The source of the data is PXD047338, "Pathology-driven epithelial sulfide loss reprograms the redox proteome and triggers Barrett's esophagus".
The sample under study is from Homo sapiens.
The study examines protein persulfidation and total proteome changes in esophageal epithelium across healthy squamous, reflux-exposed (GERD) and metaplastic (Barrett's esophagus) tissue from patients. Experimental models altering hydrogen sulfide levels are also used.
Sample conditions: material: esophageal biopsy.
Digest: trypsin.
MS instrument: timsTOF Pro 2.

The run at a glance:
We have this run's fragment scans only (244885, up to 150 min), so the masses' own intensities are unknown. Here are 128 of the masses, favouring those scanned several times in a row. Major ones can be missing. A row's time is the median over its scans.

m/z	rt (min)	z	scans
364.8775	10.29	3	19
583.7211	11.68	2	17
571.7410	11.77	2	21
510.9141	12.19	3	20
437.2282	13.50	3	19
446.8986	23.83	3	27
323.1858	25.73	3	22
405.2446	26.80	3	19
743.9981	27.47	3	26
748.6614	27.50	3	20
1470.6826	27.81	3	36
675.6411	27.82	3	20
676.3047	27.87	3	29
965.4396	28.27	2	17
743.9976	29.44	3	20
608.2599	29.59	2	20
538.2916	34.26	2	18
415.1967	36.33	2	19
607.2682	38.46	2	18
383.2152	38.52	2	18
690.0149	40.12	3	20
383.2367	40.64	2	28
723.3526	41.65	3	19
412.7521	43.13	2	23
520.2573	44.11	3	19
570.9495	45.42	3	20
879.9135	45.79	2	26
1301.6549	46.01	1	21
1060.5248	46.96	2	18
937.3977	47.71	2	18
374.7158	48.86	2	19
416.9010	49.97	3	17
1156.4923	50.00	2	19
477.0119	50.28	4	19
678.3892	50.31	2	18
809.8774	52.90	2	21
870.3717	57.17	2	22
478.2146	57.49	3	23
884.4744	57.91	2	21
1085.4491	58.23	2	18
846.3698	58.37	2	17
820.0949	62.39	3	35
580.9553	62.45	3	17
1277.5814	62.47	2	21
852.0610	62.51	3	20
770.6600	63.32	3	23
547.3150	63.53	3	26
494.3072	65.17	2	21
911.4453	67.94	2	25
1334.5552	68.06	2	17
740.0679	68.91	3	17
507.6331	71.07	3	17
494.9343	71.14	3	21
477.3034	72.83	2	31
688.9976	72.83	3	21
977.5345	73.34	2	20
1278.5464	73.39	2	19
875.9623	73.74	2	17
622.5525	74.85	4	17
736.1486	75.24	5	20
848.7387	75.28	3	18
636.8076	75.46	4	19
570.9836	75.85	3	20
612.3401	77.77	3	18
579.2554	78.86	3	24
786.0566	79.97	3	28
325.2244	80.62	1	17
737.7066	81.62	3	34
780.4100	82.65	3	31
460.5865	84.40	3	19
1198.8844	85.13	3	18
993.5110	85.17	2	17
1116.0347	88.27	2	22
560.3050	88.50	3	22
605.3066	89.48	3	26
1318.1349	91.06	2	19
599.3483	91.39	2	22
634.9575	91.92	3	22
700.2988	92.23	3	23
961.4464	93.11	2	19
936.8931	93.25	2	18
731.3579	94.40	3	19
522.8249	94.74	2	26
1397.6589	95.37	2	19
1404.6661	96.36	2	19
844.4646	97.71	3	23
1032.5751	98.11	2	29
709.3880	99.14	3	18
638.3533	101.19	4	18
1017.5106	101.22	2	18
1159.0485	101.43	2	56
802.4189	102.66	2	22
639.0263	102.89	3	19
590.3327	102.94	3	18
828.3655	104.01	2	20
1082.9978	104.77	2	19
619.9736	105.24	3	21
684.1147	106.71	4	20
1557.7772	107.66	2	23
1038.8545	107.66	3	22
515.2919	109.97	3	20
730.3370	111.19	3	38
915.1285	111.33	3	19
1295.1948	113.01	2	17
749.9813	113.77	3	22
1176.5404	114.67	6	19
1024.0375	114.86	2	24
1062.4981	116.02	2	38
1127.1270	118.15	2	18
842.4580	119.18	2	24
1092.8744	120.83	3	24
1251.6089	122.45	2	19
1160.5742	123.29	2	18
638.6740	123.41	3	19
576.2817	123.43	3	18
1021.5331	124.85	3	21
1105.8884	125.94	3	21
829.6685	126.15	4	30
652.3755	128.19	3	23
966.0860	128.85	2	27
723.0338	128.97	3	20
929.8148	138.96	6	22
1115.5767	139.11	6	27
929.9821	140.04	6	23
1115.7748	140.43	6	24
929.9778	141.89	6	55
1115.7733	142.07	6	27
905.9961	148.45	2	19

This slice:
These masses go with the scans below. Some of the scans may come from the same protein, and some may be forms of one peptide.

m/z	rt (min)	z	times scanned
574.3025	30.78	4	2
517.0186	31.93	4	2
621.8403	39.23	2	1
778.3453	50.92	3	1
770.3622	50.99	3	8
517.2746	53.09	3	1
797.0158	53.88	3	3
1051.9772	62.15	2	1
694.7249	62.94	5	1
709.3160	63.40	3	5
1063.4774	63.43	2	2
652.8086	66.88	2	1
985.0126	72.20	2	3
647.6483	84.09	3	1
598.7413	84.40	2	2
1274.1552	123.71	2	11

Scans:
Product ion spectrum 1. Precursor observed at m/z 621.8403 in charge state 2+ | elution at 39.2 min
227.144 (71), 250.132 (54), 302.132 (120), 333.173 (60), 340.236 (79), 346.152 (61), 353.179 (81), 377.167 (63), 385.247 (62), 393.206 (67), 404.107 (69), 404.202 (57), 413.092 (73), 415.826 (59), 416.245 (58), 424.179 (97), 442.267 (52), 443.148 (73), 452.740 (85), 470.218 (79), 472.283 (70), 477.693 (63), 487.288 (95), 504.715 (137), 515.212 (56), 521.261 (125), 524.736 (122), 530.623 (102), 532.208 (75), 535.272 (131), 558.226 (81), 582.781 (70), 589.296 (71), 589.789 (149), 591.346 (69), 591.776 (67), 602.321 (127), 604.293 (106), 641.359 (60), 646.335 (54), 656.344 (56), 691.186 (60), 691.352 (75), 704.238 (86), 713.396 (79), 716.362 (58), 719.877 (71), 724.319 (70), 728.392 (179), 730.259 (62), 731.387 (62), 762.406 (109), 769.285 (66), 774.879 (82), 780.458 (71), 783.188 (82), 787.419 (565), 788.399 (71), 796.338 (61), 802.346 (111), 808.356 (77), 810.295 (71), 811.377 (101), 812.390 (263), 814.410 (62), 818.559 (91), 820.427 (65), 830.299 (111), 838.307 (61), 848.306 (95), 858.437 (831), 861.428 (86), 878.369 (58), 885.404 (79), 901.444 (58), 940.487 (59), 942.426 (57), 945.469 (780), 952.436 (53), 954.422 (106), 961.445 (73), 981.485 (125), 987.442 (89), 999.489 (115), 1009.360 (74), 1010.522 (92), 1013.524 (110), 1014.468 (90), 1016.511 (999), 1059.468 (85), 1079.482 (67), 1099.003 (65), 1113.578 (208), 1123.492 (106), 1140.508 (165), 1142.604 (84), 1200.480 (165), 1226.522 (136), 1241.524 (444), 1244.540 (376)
Ion assignments:
385.247 → b4
602.321 → y5
641.359 → b7
787.419 → y7
858.437 → y8
945.469 → y9
999.489 → y10-NH3
1016.511 → y10
Call: LLASAGQDNVVR - fairly high, 90%

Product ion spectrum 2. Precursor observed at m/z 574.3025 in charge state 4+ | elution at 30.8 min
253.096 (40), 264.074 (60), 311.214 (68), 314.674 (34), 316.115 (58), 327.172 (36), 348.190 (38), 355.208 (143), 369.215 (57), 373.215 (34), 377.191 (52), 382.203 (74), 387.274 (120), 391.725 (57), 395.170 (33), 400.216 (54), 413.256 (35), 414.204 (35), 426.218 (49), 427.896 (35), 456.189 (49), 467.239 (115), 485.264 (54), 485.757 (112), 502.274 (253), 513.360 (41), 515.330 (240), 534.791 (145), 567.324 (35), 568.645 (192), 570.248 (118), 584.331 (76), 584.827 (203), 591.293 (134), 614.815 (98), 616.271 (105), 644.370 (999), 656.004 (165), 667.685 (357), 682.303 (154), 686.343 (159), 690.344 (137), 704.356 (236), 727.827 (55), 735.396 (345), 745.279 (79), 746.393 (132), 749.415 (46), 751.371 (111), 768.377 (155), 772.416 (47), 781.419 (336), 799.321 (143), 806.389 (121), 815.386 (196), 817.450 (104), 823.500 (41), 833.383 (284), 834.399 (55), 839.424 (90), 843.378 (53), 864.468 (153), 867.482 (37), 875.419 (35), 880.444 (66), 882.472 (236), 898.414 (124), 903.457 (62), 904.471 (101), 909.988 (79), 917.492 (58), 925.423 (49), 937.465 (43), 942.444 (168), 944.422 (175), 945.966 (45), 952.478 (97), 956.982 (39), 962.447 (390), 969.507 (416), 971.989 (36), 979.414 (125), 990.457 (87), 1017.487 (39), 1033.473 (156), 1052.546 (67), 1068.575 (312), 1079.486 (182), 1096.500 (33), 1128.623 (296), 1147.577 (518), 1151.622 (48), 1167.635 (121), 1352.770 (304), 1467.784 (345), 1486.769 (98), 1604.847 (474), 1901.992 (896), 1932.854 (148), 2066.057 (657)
Ion assignments:
311.214 → b3-H2O
387.274 → y3
400.216 → int(DGKV)
414.204 → b7++
485.264 → y8++
515.330 → y4
534.791 → y9++
568.645 → y15+++
584.331 → y10++
644.370 → y5
656.004 → y17+++
690.344 → b6
781.419 → y6
864.468 → y7-H2O
882.472 → y7
909.988 → y16++
925.423 → b8-NH3
942.444 → b8
945.966 → b17-NH3++
952.478 → y8-NH3
969.507 → y8
1068.575 → y9
1167.635 → y10
1352.770 → y12
1467.784 → y13
1604.847 → y14
Call: TKVM(ox)DVHDGKVVSTHEQVLR - high, 99%

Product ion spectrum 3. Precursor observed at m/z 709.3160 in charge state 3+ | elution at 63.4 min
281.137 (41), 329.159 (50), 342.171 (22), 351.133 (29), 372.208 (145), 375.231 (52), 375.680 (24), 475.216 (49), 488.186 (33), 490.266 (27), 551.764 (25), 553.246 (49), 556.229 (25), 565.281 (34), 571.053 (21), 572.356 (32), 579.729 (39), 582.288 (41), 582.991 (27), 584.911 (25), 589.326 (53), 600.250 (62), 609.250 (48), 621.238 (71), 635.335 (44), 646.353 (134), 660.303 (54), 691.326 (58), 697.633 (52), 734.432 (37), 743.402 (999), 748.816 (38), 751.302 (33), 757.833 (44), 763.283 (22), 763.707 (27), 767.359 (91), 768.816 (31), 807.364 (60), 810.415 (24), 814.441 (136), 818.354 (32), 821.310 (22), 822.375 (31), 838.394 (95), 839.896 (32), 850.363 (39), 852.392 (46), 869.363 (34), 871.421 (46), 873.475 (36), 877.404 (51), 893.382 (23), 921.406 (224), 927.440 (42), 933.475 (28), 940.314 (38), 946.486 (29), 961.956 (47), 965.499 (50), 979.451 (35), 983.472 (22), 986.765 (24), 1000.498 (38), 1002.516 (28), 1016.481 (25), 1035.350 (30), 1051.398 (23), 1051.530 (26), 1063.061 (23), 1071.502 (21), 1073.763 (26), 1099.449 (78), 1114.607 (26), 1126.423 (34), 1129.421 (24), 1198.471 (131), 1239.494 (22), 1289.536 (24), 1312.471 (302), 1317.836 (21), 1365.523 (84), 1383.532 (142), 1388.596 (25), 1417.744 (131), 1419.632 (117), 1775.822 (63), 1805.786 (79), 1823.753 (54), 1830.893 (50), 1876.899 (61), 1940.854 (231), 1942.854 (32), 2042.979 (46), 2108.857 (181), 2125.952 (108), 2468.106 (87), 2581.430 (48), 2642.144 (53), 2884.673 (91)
Ion assignments:
342.171 → b4
372.208 → y7++
375.231 → y3
490.266 → y4
589.326 → y5
646.353 → y6
743.402 → y7
751.302 → b8
814.441 → y8
850.363 → b9
921.406 → y18++
983.472 → y10-NH3
1000.498 → y10
1126.423 → b11
1365.523 → b14-H2O
1383.532 → b14
1823.753 → y18-H2O
1940.854 → y19
Call: GQVGGDVNVEM(ox)DAAPGVDLSR and an aluminium ion in place of three protons (+23.958 Da), position not fixed by the fragments - fairly high, 90%

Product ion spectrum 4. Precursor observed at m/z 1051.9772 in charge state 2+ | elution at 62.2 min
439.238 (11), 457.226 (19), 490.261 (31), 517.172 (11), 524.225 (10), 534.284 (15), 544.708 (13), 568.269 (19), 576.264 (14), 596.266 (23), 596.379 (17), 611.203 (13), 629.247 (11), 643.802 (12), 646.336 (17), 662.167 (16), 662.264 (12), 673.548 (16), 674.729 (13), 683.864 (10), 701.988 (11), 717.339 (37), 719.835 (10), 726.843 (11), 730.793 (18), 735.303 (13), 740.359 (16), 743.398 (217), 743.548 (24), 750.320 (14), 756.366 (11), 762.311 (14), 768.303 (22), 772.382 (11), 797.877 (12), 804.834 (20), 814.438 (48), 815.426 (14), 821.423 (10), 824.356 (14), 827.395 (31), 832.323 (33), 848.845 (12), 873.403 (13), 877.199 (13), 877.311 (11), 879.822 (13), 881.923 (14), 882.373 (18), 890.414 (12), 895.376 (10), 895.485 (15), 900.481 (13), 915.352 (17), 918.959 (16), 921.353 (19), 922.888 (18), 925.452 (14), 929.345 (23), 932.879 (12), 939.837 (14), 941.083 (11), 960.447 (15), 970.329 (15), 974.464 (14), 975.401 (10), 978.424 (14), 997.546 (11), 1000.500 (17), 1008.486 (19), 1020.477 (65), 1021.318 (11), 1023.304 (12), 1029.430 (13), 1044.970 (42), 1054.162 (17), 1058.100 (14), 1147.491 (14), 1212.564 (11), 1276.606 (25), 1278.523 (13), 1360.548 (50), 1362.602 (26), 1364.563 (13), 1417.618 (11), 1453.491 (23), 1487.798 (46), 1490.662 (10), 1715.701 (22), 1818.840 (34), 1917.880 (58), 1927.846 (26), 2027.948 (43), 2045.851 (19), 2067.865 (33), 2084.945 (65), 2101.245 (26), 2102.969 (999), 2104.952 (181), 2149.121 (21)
Relative to scan 3, the neutral mass is about 22.99 Da lighter. Recurring here: scan 3's y4, y7, y8 and y10. Moved by the same mass: scan 3's b9 to 827.395, b14 to 1360.548, y19 to 1917.880.
Ion assignments:
490.261 → y4
596.266 → b7-NH3
743.398 → y7
814.438 → y8
827.395 → b9
1000.500 → y10
1276.606 → y12
1360.548 → b14
1490.662 → y14
1818.840 → y18
1917.880 → y19
2027.948 → y20-H2O
2102.969 → precursor
Call: GQVGGDVN(deam)VEM(ox)DAAPGVDLSR - low, 55%

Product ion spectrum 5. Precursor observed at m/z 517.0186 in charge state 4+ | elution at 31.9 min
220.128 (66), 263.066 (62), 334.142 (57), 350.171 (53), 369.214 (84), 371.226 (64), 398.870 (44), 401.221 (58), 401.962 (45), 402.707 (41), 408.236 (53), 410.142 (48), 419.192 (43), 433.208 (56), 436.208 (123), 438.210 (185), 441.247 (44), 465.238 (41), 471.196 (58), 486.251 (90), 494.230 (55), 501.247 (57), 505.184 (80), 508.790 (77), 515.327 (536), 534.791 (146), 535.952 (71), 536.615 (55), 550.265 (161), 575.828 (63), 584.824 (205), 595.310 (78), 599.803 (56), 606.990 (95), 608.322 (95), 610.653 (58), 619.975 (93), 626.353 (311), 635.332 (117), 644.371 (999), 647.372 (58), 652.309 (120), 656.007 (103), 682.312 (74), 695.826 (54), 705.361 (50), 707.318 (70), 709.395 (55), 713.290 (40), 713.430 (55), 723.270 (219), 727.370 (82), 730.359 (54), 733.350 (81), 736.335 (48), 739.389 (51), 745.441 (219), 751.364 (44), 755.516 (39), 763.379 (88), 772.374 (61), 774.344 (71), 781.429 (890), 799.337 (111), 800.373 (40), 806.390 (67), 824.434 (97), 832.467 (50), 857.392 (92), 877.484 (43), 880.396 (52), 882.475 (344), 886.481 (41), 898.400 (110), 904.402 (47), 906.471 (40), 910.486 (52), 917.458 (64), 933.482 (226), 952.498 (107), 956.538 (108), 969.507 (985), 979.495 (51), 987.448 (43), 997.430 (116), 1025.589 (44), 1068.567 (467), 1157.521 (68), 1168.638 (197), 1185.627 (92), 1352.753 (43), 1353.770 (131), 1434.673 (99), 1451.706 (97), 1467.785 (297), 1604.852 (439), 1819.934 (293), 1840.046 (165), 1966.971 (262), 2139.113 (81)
Compared with scan 2, the neutral mass is about 229.14 Da lighter. Shared peaks include that scan's y6, y7, y8, y9, y9++, y12, y13 and y14.
Ion assignments:
263.066 → int(M(ox)D)
334.142 → a3
438.210 → int(HDGK)
494.230 → int(HEQV)
515.327 → y4
534.791 → y9++
606.990 → y16+++
626.353 → y5-H2O
644.371 → y5
713.290 → b6
781.429 → y6
880.396 → b8-H2O
882.475 → y7
898.400 → b8
969.507 → y8
1068.567 → y9
1352.753 → y12
1467.785 → y13
1604.852 → y14
Call: VM(ox)DVHDGKVVSTHEQVLR - high, 99%

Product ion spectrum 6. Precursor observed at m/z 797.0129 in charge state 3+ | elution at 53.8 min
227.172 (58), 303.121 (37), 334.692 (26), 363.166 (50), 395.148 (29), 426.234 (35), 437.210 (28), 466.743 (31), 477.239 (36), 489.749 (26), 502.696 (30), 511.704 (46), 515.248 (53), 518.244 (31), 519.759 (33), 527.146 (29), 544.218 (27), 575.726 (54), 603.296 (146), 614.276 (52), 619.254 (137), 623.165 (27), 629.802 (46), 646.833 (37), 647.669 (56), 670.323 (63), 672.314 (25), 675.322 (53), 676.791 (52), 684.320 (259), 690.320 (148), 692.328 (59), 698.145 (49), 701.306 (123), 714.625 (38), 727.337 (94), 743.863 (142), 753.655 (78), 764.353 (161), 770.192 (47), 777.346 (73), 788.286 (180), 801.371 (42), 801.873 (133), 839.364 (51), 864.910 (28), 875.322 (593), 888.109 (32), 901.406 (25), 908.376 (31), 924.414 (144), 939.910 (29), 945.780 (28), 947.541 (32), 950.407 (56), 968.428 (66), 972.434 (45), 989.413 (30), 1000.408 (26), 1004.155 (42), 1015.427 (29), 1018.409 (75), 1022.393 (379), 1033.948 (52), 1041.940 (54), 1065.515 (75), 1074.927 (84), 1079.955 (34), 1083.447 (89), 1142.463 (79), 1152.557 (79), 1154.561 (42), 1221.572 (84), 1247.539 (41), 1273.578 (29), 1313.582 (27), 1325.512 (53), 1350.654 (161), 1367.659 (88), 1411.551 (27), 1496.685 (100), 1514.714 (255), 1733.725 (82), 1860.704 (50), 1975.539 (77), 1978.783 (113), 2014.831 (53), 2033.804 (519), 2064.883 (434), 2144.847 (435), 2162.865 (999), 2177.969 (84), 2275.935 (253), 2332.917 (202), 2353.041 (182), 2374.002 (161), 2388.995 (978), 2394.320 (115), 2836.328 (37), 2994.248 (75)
Ion assignments:
227.172 → b2
363.166 → int(SQF)
437.210 → int(DAHL)
477.239 → y4
489.749 → b9++
502.696 → y9-H2O++
511.704 → y9++
575.726 → y10++
603.296 → y6-H3PO4
619.254 → y11++
675.322 → b13-H2O++
684.320 → b13++
690.320 → y7-H3PO4
764.353 → precursor-H3PO4+++
777.346 → y8-H3PO4
788.286 → y7
801.371 → b15++
875.322 → y8
924.414 → y9-H3PO4
939.910 → y18-H3PO4++
968.428 → y19-H3PO4++
1022.393 → y9
1065.515 → b10
1152.557 → b11
1221.572 → b12-H2O
1313.582 → y13-H3PO4
1367.659 → b13
1411.551 → y13
1496.685 → b14-H2O
1514.714 → b14
2033.804 → y19
2064.883 → y20-H3PO4
2144.847 → y20-H2O
2162.865 → y20
2177.969 → y21-H3PO4
2275.935 → y21
Call: LLEGEDAHLSSSQFSSGS(ph)QSSR - medium, 65%; alternatively LLEGEDAHLSSSQFSS(ph)GSQSSR - very low, 25%
Positional isomers that this scan does not fully resolve.

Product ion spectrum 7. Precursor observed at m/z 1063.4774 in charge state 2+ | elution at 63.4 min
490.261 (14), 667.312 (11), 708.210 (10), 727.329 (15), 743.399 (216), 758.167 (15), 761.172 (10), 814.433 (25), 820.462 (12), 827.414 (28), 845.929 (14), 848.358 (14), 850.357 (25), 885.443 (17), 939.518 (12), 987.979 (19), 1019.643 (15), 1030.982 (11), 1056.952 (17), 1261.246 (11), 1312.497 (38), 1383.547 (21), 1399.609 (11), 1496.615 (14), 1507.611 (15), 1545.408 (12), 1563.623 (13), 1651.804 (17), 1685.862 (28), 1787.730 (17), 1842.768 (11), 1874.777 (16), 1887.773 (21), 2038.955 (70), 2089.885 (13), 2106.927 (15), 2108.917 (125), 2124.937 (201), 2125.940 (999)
Ion assignments:
490.261 → y4
727.329 → b8
743.399 → y7
814.433 → y8
1312.497 → b13
1383.547 → b14
1399.609 → y13
1496.615 → y14-NH3
Call: GQVGGDVNVEM(ox)DAAPGVDLSR, carrying an aluminium ion in place of three protons (+23.958 Da) at an undetermined site - low, 40%

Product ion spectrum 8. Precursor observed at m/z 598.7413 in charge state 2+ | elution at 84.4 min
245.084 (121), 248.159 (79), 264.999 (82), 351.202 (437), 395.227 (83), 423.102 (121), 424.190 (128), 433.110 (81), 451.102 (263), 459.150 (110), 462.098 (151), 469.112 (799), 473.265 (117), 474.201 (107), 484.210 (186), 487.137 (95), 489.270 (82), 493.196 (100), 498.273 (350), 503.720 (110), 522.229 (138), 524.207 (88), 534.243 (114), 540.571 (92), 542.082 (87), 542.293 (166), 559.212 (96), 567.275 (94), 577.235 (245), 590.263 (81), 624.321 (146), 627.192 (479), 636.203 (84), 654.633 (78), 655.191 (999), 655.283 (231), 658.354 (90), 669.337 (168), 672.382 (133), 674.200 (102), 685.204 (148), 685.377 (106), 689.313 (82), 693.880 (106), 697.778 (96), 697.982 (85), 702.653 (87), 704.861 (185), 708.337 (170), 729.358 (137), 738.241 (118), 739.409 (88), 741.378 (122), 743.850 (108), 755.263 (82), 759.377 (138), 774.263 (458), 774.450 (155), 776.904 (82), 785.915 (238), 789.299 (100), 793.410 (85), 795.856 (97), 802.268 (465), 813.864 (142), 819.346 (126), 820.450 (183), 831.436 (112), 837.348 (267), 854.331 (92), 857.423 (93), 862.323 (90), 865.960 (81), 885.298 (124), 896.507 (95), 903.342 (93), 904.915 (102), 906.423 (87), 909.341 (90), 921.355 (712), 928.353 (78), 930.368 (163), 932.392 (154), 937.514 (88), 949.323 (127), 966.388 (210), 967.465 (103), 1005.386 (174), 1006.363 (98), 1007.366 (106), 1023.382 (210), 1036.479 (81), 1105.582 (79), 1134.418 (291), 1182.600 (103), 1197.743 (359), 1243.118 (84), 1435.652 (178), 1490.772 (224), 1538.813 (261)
Ion assignments:
248.159 → y2
395.227 → y3
451.102 → b4-H2O
469.112 → b4
542.293 → y4
627.192 → a5
655.191 → b5
949.323 → b7
Call: DAEEWFFTK plus an aluminium ion in place of three protons (+23.958 Da), site not determined - fairly high, 90%

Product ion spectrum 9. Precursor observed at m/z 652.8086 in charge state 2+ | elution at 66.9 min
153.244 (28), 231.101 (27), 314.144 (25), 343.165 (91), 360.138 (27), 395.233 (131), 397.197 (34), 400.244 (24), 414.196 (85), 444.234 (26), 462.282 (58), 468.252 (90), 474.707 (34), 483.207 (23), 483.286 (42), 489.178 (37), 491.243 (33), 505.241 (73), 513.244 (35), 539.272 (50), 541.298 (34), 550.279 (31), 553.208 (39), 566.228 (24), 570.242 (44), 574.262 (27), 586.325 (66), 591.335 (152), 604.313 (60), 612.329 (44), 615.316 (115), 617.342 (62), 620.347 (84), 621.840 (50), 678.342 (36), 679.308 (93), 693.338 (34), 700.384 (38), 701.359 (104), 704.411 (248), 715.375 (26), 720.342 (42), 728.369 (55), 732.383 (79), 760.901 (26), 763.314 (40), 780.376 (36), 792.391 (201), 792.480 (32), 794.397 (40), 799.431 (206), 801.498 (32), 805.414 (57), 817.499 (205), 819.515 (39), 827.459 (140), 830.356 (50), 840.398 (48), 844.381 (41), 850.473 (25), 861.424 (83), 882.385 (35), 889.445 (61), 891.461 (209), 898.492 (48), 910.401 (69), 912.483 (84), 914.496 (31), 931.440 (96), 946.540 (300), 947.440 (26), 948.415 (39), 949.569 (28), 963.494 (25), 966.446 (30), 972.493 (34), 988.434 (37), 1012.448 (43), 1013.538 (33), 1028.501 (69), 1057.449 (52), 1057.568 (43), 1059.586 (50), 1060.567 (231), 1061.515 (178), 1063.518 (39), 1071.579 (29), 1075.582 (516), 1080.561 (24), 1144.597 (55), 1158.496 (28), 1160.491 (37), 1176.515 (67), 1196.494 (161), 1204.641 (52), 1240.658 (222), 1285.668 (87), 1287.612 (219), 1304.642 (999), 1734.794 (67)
Ion assignments:
395.233 → y3
732.383 → y5
763.314 → b6
844.381 → y6-NH3
861.424 → y6
910.401 → b7
1057.449 → b8
1061.515 → y8
1158.496 → b9
1176.515 → y9
Call: KDAEEW(kyn)FFTK - low, 40%

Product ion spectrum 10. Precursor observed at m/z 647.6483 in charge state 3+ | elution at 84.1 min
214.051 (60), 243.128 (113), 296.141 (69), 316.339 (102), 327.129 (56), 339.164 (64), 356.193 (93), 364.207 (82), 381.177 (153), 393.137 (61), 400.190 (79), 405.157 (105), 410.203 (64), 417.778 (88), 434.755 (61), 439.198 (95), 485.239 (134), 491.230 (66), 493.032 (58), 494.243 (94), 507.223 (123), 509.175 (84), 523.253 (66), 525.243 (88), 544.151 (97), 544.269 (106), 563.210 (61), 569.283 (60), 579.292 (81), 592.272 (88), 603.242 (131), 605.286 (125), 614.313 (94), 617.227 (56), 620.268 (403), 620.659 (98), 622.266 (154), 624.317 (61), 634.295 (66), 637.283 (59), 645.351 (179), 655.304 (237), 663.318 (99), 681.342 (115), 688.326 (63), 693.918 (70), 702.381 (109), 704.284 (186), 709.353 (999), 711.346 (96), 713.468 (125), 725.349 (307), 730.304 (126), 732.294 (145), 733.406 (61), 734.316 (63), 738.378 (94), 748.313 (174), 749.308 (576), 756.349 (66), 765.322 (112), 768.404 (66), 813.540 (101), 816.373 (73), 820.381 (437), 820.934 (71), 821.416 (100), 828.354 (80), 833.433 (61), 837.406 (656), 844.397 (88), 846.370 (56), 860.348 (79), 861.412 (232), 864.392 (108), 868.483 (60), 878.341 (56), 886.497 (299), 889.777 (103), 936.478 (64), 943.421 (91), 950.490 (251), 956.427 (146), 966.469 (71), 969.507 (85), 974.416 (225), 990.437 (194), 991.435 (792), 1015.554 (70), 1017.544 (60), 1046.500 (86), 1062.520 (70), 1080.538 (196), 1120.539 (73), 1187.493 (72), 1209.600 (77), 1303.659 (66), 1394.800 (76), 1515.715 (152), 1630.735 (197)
Ion assignments:
356.193 → int(QNL)
381.177 → y3
393.137 → b3
410.203 → y7-H2O++
592.272 → a5
603.242 → b5-NH3
605.286 → y5-NH3
620.268 → b5
645.351 → y6-CH4SO
709.353 → y6
749.308 → b6
820.381 → y7-NH3
837.406 → y7
886.497 → y8-CH4SO
950.490 → y8
974.416 → b8-NH3
991.435 → b8
1303.659 → y11-H2O
1630.735 → b14-NH3
Call: TM(diox)QNLEIELQSQLSM(ox)K - very low, 35%

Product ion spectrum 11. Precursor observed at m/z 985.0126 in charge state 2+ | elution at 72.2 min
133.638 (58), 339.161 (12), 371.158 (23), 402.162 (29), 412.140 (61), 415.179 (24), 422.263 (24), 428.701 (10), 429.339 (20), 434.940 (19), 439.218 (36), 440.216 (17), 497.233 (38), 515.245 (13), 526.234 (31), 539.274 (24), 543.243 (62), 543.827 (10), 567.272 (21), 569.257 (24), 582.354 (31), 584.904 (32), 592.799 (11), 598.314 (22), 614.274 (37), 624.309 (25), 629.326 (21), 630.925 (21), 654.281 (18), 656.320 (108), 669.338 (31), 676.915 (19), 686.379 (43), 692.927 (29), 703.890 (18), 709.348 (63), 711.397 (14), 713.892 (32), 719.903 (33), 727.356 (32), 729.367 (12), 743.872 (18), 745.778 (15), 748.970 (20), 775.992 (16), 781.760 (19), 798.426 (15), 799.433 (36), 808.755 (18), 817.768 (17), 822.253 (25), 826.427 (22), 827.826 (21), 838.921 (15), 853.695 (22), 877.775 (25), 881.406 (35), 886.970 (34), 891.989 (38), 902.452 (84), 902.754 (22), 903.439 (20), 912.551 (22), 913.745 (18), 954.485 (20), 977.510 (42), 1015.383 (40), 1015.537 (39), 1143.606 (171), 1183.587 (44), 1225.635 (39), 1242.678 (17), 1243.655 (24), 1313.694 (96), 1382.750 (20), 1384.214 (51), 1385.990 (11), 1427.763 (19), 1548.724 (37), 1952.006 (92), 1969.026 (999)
Ion assignments:
412.140 → b5-H2O
515.245 → a6
543.243 → b6
656.320 → b7
686.379 → y6
709.348 → b8-H2O
713.892 → y13++
727.356 → b8
798.426 → a9
826.427 → b9
891.989 → y17++
902.452 → y8
903.439 → b18-NH3++
954.485 → b10
1015.537 → y9
1143.606 → y10
1225.635 → y11-NH3
1242.678 → y11
1313.694 → y12
1969.026 → precursor
Call: DAGEGLLAVQITDQEGKPK - fairly high, 90%

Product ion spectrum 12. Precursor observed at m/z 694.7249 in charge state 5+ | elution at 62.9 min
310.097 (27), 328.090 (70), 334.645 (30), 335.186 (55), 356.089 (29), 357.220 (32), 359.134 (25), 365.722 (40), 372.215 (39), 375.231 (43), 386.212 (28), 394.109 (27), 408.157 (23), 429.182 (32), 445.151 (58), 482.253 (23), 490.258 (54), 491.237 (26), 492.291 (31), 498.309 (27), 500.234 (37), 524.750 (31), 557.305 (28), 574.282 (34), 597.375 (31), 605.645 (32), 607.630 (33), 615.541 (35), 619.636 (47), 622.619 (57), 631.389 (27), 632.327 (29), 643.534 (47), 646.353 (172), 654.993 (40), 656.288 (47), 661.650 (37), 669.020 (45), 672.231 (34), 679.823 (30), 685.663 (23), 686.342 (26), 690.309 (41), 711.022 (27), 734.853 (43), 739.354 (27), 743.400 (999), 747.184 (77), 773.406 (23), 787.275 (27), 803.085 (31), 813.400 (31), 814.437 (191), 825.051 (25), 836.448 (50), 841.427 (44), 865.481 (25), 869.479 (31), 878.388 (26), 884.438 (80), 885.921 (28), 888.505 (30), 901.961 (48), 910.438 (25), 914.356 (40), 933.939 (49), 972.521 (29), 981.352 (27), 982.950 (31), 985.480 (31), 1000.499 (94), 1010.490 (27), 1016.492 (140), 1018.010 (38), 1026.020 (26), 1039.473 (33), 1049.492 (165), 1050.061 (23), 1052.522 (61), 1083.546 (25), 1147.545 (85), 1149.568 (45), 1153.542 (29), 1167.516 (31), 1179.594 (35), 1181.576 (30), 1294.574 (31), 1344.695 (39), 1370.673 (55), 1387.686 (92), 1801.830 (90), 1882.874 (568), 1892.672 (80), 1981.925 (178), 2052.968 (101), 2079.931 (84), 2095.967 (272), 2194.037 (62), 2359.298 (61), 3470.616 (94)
Compared with scan 3, this peptide measures about 1343.66 Da heavier. Recurring here: scan 3's y3, y4, y6, y7, y8 and y10. Shifted by that mass: scan 3's b9 to 2194.037 (b20 here).
Ion assignments:
357.220 → y3-H2O
375.231 → y3
490.258 → y4
491.237 → b4-H2O
574.282 → y11++
646.353 → y6
679.823 → y13-NH3++
743.400 → y7
814.437 → y8
914.356 → b7
1000.499 → y10
1039.473 → b19-NH3++
1147.545 → y11
1153.542 → b21-NH3++
2194.037 → b20
Call: KNHEEEM(ox)NALRGQVGGDVNVEM(ox)DAAPGVDLSR - fairly high, 90%

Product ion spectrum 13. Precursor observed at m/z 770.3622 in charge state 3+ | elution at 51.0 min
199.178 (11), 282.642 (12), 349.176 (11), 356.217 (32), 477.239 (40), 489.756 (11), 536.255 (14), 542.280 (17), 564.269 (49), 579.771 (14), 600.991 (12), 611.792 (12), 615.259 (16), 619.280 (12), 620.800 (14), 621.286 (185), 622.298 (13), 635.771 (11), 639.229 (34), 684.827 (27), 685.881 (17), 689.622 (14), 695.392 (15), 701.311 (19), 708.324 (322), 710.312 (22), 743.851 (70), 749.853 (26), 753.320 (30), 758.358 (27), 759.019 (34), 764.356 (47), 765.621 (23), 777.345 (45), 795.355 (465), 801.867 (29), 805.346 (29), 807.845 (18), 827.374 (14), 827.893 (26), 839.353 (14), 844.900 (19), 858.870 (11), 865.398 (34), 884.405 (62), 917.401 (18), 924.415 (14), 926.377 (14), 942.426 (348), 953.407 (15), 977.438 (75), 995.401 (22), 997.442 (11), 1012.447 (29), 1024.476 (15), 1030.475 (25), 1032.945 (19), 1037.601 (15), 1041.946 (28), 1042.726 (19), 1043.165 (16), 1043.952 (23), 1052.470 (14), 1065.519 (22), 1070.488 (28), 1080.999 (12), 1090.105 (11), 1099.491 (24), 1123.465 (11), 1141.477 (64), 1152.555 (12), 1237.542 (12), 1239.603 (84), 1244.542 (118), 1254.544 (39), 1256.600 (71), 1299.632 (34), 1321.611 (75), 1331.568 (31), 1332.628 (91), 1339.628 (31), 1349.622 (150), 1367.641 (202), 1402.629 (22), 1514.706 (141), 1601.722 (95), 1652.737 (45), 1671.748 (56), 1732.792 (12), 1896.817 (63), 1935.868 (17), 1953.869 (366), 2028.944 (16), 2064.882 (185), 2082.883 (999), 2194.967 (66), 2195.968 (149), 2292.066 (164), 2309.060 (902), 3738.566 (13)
Ion assignments:
199.178 → a2
282.642 → y5++
356.217 → b3
477.239 → y4
489.756 → b9++
542.280 → b5
564.269 → y5
621.286 → y6
708.324 → y7
764.356 → precursor-H2O+++
777.345 → y8-H2O
795.355 → y8
844.900 → b16++
865.398 → b8
884.405 → y17++
924.415 → y9-H2O
942.426 → y9
977.438 → y19++
1024.476 → b20++
1032.945 → y20-H2O++
1041.946 → y20++
1052.470 → y10-H2O
1065.519 → b10
1070.488 → y10
1152.555 → b11
1239.603 → b12
1244.542 → y12
1331.568 → y13
1349.622 → b13-H2O
1367.641 → b13
1514.706 → b14
1601.722 → b15
1652.737 → y16
1671.748 → b16-NH3
1896.817 → y18
1935.868 → y19-H2O
1953.869 → y19
2064.882 → y20-H2O
2082.883 → y20
2195.968 → y21
2309.060 → precursor
Call: LLEGEDAHLSSSQFSSGSQSSR - high, 99%

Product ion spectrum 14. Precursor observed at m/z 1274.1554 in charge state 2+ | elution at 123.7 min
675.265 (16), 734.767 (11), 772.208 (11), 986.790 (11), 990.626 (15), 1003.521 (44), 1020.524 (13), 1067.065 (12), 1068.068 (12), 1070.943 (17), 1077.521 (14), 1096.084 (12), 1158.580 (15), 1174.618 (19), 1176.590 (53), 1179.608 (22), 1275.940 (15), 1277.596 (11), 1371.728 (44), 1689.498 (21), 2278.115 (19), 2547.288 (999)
Ion assignments:
1003.521 → y9
1077.521 → b12
1158.580 → b13-H2O
1176.590 → b13
1371.728 → y13
Call: VTASGPGLSSYGVPASLPVDFAIDAR - low, 60%

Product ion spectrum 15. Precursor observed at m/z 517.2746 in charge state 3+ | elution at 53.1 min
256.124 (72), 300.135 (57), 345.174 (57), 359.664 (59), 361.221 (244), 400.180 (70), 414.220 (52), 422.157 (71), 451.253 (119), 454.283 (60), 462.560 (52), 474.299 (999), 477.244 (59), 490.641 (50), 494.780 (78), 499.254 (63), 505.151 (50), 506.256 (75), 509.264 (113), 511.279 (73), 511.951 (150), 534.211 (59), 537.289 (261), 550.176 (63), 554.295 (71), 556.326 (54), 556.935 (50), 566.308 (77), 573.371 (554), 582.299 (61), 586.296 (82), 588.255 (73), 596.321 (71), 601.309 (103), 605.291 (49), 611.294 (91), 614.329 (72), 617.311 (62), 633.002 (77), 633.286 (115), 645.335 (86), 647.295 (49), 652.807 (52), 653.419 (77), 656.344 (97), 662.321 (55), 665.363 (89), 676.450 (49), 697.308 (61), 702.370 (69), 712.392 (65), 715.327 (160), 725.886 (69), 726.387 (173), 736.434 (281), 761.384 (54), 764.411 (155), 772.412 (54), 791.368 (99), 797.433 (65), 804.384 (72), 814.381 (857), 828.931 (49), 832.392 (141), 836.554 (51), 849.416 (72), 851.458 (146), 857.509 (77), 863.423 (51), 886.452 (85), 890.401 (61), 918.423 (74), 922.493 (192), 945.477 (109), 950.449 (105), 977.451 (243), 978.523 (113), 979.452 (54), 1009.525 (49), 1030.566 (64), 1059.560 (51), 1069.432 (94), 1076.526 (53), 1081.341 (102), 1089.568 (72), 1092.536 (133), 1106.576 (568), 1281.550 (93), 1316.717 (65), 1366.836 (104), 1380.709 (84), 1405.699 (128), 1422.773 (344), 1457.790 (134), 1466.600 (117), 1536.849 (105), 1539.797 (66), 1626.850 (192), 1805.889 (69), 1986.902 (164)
Ion assignments:
345.174 → int(SEK)
361.221 → y3
474.299 → y4
511.279 → precursor-H2O+++
573.371 → y5
586.296 → b11-H2O++
611.294 → b6-NH3
633.286 → int(PSADYV)
725.886 → y13++
736.434 → y6
814.381 → b8
851.458 → y7
922.493 → y8
977.451 → b9
1009.525 → y9
1076.526 → b10
1089.568 → y10-NH3
1106.576 → y10
Call: VSEKPSADYVLSVR - high, 99%

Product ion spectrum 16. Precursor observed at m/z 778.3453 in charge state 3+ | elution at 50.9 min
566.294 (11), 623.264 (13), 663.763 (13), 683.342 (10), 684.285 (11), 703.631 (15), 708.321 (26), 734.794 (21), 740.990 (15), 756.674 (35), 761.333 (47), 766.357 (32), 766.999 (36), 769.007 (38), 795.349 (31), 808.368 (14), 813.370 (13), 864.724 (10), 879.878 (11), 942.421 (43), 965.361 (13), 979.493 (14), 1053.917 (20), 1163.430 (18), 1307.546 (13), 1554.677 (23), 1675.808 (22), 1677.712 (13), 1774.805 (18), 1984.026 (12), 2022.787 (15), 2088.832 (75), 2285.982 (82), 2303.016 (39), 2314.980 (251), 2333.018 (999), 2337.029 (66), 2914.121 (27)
Ion assignments:
623.264 → b12-H2O++
708.321 → y7
761.333 → b14-NH3++
795.349 → y8
942.421 → y9
1053.917 → y20++
2088.832 → y20-H2O
Call: LLEGEDAHLSSSQFSSGSQSSR plus an aluminium ion in place of three protons (+23.958 Da), site not determined - low, 40%

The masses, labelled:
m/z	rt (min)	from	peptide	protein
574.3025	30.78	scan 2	TKVM(ox)DVHDGKVVSTHEQVLR	KRT14 (or a close relative), a contaminant
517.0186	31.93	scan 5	VM(ox)DVHDGKVVSTHEQVLR	KRT14 (or a close relative), a contaminant
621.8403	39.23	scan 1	LLASAGQDNVVR	WDR44
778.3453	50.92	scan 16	LLEGEDAHLSSSQFSSGSQSSR + an aluminium ion in place of three protons (+23.958 Da) (site open) (only a guess)	KRT14 (or a close relative), a contaminant, if the peptide is right
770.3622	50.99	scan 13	LLEGEDAHLSSSQFSSGSQSSR	KRT14 (or a close relative), a contaminant
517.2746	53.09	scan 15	VSEKPSADYVLSVR	PTK6
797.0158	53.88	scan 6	LLEGEDAHLSSSQFSSGS(ph)QSSR (site uncertain)	KRT14 (or a close relative), a contaminant
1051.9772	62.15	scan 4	GQVGGDVN(deam)VEM(ox)DAAPGVDLSR (uncertain)	KRT14 (or a close relative), a contaminant, if the peptide is right
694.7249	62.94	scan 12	KNHEEEM(ox)NALRGQVGGDVNVEM(ox)DAAPGVDLSR	KRT14 (or a close relative), a contaminant
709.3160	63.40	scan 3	GQVGGDVNVEM(ox)DAAPGVDLSR with an aluminium ion in place of three protons (+23.958 Da); the site is not settled	KRT14 (or a close relative), a contaminant
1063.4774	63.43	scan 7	GQVGGDVNVEM(ox)DAAPGVDLSR with an aluminium ion in place of three protons (+23.958 Da); the site is not settled (only a guess)	KRT14 (or a close relative), a contaminant, if the peptide is right
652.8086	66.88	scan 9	KDAEEW(kyn)FFTK (only a guess)	KRT14 (or a close relative), a contaminant, if the peptide is right
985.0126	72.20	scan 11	DAGEGLLAVQITDQEGKPK	FLNB
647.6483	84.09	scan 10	TM(diox)QNLEIELQSQLSM(ox)K (only a guess)	KRT14 (or a close relative), a contaminant, if the peptide is right
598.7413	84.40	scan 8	DAEEWFFTK, carrying an aluminium ion in place of three protons (+23.958 Da) at an undetermined site	KRT14 (or a close relative), a contaminant
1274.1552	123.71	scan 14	VTASGPGLSSYGVPASLPVDFAIDAR (uncertain)	FLNB, if the peptide is right

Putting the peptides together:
- Scans 2, 3, 5, 6, 8, 12 and 13: 6 peptides of Keratin, type I cytoskeletal 14 (KRT14, P02533), a common contaminant. These scans cover residues 251-282, 301-309, 418-439 and 450-469 of its 472 residues. Scans 4, 7, 9, 10 and 16 may belong here too.